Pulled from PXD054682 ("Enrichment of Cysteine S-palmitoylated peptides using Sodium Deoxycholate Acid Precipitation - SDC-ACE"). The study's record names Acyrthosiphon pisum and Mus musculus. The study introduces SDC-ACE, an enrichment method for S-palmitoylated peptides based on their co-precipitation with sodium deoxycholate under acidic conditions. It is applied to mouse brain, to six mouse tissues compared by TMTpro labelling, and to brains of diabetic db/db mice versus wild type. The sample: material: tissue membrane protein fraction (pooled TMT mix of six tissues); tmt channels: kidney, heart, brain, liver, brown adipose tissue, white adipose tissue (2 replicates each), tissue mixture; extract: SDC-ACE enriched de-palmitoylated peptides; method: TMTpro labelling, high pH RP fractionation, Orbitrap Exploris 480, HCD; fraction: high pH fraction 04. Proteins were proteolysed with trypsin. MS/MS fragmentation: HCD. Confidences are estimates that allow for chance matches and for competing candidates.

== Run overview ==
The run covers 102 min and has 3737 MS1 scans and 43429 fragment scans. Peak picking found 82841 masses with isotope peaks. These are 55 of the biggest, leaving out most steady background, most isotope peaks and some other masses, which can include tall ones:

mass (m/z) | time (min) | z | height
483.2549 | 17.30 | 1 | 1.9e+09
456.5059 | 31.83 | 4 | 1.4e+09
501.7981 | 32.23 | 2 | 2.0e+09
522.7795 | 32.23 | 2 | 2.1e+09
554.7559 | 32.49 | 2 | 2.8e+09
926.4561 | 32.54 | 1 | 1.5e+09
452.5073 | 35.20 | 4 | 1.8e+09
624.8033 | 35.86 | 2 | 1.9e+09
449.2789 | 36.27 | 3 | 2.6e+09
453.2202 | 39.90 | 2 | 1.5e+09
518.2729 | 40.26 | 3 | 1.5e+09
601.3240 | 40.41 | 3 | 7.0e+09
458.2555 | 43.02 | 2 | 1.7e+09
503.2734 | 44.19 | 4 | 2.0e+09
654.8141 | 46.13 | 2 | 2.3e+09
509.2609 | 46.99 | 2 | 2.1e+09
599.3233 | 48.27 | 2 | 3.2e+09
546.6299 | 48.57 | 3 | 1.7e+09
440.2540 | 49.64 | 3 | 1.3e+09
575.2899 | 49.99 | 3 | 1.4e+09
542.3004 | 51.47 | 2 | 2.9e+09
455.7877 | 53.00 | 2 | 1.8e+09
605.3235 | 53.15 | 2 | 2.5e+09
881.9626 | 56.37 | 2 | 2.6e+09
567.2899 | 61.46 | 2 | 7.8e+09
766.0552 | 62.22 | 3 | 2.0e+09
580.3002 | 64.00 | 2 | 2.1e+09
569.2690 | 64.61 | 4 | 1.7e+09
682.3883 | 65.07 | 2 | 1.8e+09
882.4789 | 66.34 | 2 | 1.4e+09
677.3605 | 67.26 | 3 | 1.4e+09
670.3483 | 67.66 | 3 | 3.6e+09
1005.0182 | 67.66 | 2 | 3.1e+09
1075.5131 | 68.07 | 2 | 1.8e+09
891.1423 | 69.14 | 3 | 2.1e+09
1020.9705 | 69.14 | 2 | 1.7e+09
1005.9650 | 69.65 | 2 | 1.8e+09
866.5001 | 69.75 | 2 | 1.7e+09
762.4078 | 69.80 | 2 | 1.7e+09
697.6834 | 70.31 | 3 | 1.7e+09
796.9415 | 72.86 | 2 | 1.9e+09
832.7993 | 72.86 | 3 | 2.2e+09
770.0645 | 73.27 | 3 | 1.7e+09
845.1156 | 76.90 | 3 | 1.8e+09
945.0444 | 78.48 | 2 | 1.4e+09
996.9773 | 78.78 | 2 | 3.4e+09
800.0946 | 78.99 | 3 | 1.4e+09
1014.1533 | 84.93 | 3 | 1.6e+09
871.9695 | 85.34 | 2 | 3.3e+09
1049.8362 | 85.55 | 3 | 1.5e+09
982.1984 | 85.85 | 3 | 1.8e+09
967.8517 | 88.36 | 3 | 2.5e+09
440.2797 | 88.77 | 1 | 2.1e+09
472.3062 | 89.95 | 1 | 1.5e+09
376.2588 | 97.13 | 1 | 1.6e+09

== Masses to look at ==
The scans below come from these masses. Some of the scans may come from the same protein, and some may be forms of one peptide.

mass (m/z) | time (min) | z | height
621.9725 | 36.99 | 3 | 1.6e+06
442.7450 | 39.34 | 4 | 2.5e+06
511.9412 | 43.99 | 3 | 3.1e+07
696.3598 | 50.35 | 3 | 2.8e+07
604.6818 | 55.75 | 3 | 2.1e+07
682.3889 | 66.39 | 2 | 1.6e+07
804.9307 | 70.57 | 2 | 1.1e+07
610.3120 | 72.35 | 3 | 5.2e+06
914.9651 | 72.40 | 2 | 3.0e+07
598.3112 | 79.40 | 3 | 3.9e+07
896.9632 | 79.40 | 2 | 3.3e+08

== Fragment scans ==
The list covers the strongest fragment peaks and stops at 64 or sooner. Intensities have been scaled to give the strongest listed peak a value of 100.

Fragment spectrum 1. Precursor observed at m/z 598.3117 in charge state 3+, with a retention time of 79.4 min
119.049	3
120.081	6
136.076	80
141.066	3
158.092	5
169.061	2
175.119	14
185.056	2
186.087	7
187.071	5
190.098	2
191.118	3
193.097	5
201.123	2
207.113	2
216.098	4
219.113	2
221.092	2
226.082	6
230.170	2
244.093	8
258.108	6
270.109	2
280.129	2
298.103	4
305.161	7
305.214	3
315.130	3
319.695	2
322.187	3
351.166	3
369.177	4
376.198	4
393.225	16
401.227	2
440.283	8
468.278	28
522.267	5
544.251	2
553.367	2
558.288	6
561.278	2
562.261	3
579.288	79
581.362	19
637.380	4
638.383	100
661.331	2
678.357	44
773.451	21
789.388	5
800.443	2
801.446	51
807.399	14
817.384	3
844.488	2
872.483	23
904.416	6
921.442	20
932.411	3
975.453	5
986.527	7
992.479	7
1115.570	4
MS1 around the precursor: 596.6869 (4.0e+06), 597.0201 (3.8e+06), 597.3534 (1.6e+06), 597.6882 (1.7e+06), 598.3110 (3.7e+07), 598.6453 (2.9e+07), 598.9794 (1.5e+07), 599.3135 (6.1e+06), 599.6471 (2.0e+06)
Fragment ions:
y1: 175.119
y2: 322.187
y3: 393.225
y4: 522.267
y5: 579.288
y6: 678.357
y7: 807.399
y8: 921.442
y9: 992.479
b1: 468.278
b2: 581.362
b3: 638.383
b4: 801.446
b5: 872.483
b6: 986.527
b7: 1115.570
y1-NH3: 158.092
y2-NH3: 305.161
y3-NH3: 376.198
y5-H2O: 561.278
y5-NH3: 562.261
y6-NH3: 661.331
y7-H2O: 789.388
y8-NH3: 904.416
y9-NH3: 975.453
a1: 440.283
a2: 553.367
a4: 773.451
a5: 844.488
int. GE-H2O: 169.061
int. AN: 186.087
int. GE: 187.071
int. AF-CO: 191.118
int. GY-CO: 193.097
int. NE-CO: 216.098
int. AF: 219.113
int. GY: 221.092
int. NE-H2O: 226.082
int. NE: 244.093
int. GEA: 258.108
int. ANE: 315.130
Imm-F: 120.081
Imm-Y: 136.076
cleaved tag: 305.214
Putative peptide: (+304.21)-YLGYANEVGEAFR 0.99

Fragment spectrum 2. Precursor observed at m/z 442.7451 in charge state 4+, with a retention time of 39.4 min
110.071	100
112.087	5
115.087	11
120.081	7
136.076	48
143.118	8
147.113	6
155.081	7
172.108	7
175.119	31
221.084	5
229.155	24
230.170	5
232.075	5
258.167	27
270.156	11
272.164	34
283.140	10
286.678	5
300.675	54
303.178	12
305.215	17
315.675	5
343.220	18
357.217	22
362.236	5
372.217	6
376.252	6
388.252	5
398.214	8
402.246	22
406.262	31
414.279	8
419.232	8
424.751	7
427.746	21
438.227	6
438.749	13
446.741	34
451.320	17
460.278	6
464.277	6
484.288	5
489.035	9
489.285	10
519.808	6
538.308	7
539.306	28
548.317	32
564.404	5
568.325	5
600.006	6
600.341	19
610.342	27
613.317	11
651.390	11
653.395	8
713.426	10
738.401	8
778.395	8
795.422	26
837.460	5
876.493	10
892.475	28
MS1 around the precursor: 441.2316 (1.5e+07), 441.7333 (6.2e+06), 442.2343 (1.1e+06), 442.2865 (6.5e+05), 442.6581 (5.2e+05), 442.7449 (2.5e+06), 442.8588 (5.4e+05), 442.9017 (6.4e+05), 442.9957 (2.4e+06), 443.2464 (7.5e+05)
Fragment ions:
y1: 175.119
y2: 303.178
y3: 402.246
y4: 539.306
y4++: 270.156
y5: 610.342
y6: 738.401
y7: 795.422
y7++: 398.214
y8: 892.475
y8++: 446.741
b1: 406.262
b2++: 272.164
b3: 600.341
b3++: 300.675
b4: 713.426
b4++: 357.217
b5: 876.493
b5++: 438.749
y7-NH3: 778.395
y8-NH3++: 438.227
int. PG: 155.081
int. PGQ: 283.140
Imm-H: 110.071
Imm-R-NH3: 112.087
Imm-Y: 136.076
cleaved tag: 305.215
Putative peptide: (+304.21)-THGLYPGQAHVQR 0.99

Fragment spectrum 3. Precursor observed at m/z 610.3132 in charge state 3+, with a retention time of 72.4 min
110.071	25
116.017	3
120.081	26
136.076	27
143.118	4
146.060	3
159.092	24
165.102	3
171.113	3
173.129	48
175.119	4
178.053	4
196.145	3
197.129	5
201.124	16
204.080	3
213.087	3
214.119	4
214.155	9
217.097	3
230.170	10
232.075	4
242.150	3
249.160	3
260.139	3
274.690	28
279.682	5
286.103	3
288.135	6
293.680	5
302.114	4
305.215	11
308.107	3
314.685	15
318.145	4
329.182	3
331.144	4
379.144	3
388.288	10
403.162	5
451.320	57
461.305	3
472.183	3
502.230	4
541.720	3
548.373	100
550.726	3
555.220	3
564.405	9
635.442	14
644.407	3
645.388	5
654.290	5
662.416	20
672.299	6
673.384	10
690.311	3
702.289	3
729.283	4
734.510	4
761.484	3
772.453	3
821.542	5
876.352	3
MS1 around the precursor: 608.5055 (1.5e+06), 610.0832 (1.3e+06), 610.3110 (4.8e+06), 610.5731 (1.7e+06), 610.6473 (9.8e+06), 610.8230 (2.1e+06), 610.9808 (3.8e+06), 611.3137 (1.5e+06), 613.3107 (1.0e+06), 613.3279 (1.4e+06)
Fragment ions:
y1: 451.320
y2: 548.373
y2++: 274.690
y3: 662.416
y4: 761.484
b2: 201.124
b4: 502.230
b6: 690.311
y3-H2O: 644.407
y3-NH3: 645.388
b6-H2O: 672.299
a2: 173.129
int. AV-CO: 143.118
int. AV: 171.113
int. C(+57.02)A-CO: 204.080
int. VN: 214.119
int. C(+57.02)A: 232.075
int. TW-CO: 260.139
int. TW: 288.135
int. WD: 302.114
int. FC(+57.02): 308.107
int. C(+57.02)AV: 331.144
int. FC(+57.02)A: 379.144
int. TWD: 403.162
Imm-F: 120.081
Imm-W: 159.092
cleaved tag: 305.215
Putative peptide: VTWDSTFC(+57.02)AVNPK(+304.21) 0.99

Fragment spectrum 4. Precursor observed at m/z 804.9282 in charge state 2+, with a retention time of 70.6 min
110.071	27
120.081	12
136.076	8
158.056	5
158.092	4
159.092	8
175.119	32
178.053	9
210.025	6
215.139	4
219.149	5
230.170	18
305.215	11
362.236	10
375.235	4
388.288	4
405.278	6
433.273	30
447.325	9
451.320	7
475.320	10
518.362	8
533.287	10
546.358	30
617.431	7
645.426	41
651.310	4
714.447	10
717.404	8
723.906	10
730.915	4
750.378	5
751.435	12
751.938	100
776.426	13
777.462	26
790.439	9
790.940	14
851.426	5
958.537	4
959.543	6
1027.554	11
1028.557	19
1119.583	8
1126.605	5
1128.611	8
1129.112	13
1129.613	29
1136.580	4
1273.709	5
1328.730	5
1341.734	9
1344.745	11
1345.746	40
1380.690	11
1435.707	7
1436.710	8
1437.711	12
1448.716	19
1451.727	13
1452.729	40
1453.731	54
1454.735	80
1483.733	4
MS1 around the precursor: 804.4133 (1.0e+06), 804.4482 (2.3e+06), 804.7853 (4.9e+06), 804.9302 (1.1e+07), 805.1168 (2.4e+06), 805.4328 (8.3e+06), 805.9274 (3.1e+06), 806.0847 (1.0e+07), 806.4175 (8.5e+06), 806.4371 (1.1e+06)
Fragment ions:
y1: 175.119
b1: 362.236
b3: 651.310
b4: 750.378
b5: 851.426
y1-NH3: 158.092
Imm-W: 159.092
cleaved tag: 305.215
Putative peptide: (+304.21)-GEC(+57.02)VTVQGWIR 0.90

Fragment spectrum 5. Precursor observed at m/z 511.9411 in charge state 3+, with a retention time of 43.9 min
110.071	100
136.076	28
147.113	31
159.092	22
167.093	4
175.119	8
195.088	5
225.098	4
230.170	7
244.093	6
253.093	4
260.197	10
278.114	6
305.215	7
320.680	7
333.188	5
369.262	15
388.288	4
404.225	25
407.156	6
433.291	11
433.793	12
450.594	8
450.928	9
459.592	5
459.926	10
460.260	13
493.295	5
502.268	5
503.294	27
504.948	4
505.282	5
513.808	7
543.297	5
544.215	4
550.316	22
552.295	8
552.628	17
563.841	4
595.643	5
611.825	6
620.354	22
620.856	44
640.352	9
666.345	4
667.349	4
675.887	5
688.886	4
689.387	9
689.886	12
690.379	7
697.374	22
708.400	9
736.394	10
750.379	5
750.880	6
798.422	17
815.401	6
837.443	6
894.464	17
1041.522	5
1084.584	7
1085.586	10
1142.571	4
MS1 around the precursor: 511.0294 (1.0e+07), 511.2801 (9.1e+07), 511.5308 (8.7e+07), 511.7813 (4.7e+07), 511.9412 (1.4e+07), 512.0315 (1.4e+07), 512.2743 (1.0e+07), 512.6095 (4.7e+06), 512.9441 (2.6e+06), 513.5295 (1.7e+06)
Fragment ions:
y1: 175.119
y3: 333.188
y4: 404.225
y5: 503.294
y6: 640.352
y6++: 320.680
y7: 697.374
y8: 798.422
y10: 1041.522
y11: 1142.571
b2: 493.295
b3: 550.316
b4: 736.394
b5: 837.443
b6: 894.464
a4: 708.400
int. GH-CO: 167.093
int. GH: 195.088
Imm-H: 110.071
Imm-W: 159.092
cleaved tag: 305.215
Putative peptide: (+304.21)-STGWTGHVAGTR 0.99

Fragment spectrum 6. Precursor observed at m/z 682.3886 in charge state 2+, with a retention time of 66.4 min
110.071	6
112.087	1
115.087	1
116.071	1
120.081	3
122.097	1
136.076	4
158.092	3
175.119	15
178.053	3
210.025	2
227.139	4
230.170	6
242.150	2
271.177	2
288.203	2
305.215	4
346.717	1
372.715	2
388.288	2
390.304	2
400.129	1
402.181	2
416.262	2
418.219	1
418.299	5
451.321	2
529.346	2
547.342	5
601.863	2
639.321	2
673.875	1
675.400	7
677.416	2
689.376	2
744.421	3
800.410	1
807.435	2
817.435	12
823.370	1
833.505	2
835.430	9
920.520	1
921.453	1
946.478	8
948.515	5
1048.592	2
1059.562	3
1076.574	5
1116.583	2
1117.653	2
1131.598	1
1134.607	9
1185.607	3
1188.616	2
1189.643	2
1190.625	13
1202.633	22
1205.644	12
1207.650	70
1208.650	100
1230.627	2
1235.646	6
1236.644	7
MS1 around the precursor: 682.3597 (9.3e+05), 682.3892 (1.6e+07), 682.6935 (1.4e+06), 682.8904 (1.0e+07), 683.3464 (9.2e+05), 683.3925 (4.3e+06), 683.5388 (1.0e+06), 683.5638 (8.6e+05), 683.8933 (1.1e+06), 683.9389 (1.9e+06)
Fragment ions:
y1: 175.119
y2: 288.203
y3: 416.262
y4: 529.346
y5: 689.376
y6: 817.435
y7: 946.478
b1: 418.299
b2: 547.342
b3: 675.400
b4: 835.430
b5: 948.515
b6: 1076.574
y1-NH3: 158.092
y2-NH3: 271.177
y6-NH3: 800.410
a1: 390.304
a4: 807.435
a5: 920.520
precursor-NH3++: 673.875
int. QC(+57.02)L: 402.181
Imm-R-NH3: 112.087
cleaved tag: 305.215
Putative peptide: (+304.21)-LEQC(+57.02)LQLR 0.99

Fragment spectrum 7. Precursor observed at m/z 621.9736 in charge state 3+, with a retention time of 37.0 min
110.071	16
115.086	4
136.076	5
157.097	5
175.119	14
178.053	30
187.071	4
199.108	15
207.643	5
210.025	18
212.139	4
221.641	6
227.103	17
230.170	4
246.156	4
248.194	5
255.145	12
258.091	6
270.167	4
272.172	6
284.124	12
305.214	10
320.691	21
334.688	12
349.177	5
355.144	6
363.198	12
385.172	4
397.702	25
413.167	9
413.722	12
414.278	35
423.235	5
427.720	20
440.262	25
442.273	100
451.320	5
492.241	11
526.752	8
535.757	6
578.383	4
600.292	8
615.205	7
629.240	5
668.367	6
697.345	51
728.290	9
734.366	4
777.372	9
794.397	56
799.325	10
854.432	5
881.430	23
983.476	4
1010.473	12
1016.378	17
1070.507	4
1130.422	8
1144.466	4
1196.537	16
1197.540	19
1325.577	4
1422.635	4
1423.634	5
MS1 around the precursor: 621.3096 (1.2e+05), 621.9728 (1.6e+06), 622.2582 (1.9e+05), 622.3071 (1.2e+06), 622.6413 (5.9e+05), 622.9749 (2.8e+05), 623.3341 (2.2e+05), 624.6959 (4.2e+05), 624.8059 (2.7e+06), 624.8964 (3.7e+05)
Fragment ions:
y1: 175.119
y2: 272.172
y4: 440.262
y5: 600.292
y6: 697.345
y6++: 349.177
y7: 794.397
y7++: 397.702
y8: 881.430
y9: 1010.473
y11: 1196.537
y12: 1325.577
y13: 1422.635
b1: 442.273
b1++: 221.641
b2++: 270.167
b3: 668.367
b3++: 334.688
b4++: 363.198
b5: 854.432
b5++: 427.720
b6: 983.476
b6++: 492.241
b7: 1070.507
b7++: 535.757
y2-NH3: 255.145
y4-NH3: 423.235
y7-NH3: 777.372
b7-H2O++: 526.752
a1: 414.278
int. EG: 187.071
int. PE-CO: 199.108
int. PE: 227.103
int. PC(+57.02): 258.091
int. PEG: 284.124
int. PPC(+57.02): 355.144
int. PEGE: 413.167
int. PEGEES: 629.240
Imm-H: 110.071
cleaved tag: 305.214
y11 isotope: 1197.540
y13 isotope: 1423.634
Putative peptide: (+304.21)-HPEGEESPPC(+57.02)PAPR 0.99

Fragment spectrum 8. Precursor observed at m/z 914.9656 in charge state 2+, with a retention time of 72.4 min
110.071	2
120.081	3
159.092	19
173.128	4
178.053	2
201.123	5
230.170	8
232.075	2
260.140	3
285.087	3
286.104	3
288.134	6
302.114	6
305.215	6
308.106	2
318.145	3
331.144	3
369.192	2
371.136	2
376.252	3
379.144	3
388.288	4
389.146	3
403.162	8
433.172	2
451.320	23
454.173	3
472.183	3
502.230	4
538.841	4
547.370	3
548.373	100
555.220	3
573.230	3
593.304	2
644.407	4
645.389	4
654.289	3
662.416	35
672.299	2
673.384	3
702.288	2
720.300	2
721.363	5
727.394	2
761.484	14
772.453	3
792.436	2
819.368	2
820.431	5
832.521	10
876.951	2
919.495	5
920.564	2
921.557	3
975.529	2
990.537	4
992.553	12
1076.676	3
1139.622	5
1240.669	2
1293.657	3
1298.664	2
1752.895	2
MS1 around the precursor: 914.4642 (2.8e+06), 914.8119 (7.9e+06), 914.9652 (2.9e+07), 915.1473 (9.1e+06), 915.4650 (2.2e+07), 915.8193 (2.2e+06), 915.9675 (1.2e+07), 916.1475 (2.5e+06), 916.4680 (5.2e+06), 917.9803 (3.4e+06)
The same neutral mass as scan 3, at another charge and at about the same time. Shared peaks include that scan's b2, b4, y1, y2, y3 and y4.
Fragment ions:
y1: 451.320
y2: 548.373
y3: 662.416
y4: 761.484
y5: 832.521
y6: 992.553
y7: 1139.622
y8: 1240.669
b2: 201.123
b4: 502.230
y3-H2O: 644.407
y3-NH3: 645.389
y6-NH3: 975.529
b3-H2O: 369.192
b6-H2O: 672.299
b7-H2O: 819.368
a2: 173.128
int. C(+57.02)A: 232.075
int. TW-CO: 260.140
int. TW: 288.134
int. WD: 302.114
int. FC(+57.02): 308.106
int. C(+57.02)AV: 331.144
int. WDS-H2O: 371.136
int. FC(+57.02)A: 379.144
int. WDS: 389.146
int. TWD: 403.162
Imm-F: 120.081
Imm-W: 159.092
cleaved tag: 305.215
Putative peptide: VTWDSTFC(+57.02)AVNPK(+304.21) 0.99

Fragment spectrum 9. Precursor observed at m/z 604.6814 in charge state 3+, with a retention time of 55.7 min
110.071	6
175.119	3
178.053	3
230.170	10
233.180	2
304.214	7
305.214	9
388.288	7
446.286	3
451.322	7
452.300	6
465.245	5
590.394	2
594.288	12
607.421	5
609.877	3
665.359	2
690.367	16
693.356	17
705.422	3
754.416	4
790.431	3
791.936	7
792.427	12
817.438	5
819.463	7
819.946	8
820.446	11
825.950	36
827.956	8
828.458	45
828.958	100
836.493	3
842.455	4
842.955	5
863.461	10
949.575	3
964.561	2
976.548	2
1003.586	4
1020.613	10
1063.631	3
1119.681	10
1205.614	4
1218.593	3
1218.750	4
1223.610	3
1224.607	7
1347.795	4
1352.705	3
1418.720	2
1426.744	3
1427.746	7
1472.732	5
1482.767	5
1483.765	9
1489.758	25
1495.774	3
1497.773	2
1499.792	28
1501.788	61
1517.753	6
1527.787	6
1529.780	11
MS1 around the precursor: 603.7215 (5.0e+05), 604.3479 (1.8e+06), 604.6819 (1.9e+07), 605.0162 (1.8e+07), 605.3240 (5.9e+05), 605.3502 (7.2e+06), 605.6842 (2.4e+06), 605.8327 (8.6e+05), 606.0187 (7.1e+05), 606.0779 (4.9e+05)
Fragment ions:
y1: 451.322
y2: 607.421
y2++: 304.214
y4: 836.493
y5: 949.575
y6: 1020.613
y7: 1119.681
y8: 1218.750
y8++: 609.877
y9: 1347.795
b1: 465.245
b2: 594.288
b3: 693.356
b4: 792.427
b5: 863.461
b6: 976.548
b8: 1205.614
y2-NH3: 590.394
y3-NH3: 705.422
y4-NH3: 819.463
y6-NH3: 1003.586
a3: 665.359
cleaved tag: 305.214
Putative peptide: (+304.21)-C(+57.02)EVVALNDRK(+304.21) 0.99

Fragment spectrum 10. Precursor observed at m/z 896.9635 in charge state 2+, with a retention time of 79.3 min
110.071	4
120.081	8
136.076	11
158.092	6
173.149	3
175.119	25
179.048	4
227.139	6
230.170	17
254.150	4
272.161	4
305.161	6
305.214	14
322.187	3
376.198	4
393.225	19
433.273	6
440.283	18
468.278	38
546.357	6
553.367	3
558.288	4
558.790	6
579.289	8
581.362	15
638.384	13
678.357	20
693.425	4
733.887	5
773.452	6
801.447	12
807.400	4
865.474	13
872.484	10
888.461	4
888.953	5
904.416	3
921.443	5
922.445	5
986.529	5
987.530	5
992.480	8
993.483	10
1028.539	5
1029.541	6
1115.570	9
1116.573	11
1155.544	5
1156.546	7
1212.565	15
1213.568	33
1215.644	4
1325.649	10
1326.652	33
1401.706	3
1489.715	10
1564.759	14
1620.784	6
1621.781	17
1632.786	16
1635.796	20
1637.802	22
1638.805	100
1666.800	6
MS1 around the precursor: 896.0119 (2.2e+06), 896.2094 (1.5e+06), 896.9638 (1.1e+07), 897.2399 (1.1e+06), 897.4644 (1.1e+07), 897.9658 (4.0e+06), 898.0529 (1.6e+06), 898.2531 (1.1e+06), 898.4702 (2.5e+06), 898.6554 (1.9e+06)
The same neutral mass as scan 1, in a different charge state and at about the same time. The peaks in common include that scan's y1, y2, y3, y5, y6, y7, y8 and y9.
Fragment ions:
y1: 175.119
y2: 322.187
y3: 393.225
y5: 579.289
y6: 678.357
y7: 807.400
y8: 921.443
y9: 992.480
y10: 1155.544
y11: 1212.565
y12: 1325.649
b1: 468.278
b2: 581.362
b3: 638.384
b4: 801.447
b5: 872.484
b6: 986.529
b7: 1115.570
y1-NH3: 158.092
y2-NH3: 305.161
y3-NH3: 376.198
y8-NH3: 904.416
a1: 440.283
a2: 553.367
a4: 773.452
Imm-F: 120.081
Imm-Y: 136.076
cleaved tag: 305.214
y8 isotope: 922.445
b6 isotope: 987.530
y9 isotope: 993.483
b7 isotope: 1116.573
Putative peptide: (+304.21)-YLGYANEVGEAFR 0.99

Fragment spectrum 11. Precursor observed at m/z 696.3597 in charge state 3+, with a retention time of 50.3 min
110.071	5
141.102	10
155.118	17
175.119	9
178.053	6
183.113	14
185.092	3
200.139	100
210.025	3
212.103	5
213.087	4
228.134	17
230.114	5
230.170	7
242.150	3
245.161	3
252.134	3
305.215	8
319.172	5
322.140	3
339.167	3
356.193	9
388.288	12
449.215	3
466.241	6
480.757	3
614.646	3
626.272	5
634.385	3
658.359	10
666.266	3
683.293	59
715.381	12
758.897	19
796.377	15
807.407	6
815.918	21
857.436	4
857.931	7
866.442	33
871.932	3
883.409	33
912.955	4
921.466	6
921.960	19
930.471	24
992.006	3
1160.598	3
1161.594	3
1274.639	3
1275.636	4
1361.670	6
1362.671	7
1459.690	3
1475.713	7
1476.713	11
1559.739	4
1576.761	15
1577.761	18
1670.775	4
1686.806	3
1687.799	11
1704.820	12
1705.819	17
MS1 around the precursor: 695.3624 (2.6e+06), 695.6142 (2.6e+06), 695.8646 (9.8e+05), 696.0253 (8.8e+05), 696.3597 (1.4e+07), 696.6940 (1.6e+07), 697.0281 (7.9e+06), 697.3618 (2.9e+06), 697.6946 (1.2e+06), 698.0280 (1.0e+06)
Fragment ions: none made
Putative peptide: unassigned

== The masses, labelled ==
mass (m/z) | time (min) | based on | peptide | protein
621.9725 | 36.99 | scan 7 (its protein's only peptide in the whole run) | (+304.21)-HPEGEESPPC(+57.02)PAPR | Ltbr (rests on one peptide)
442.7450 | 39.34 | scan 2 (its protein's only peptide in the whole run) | (+304.21)-THGLYPGQAHVQR | Atp6v0a2 (rests on one peptide)
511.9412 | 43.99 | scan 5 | (+304.21)-STGWTGHVAGTR | Qprt
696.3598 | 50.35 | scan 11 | unassigned | -
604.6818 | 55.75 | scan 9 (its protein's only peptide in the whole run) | (+304.21)-C(+57.02)EVVALNDRK(+304.21) | Jam3 (rests on one peptide)
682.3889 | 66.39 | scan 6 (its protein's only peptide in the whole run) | (+304.21)-LEQC(+57.02)LQLR | Kalrn (or a close relative) (rests on one peptide)
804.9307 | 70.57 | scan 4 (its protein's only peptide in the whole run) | (+304.21)-GEC(+57.02)VTVQGWIR | Nars2 (rests on one peptide)
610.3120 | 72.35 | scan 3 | VTWDSTFC(+57.02)AVNPK(+304.21) | Coro1b
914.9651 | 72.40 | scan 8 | VTWDSTFC(+57.02)AVNPK(+304.21) | Coro1b
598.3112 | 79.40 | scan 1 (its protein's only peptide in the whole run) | (+304.21)-YLGYANEVGEAFR | Mtfp1 (rests on one peptide)
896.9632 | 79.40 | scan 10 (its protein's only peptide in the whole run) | (+304.21)-YLGYANEVGEAFR | Mtfp1 (rests on one peptide)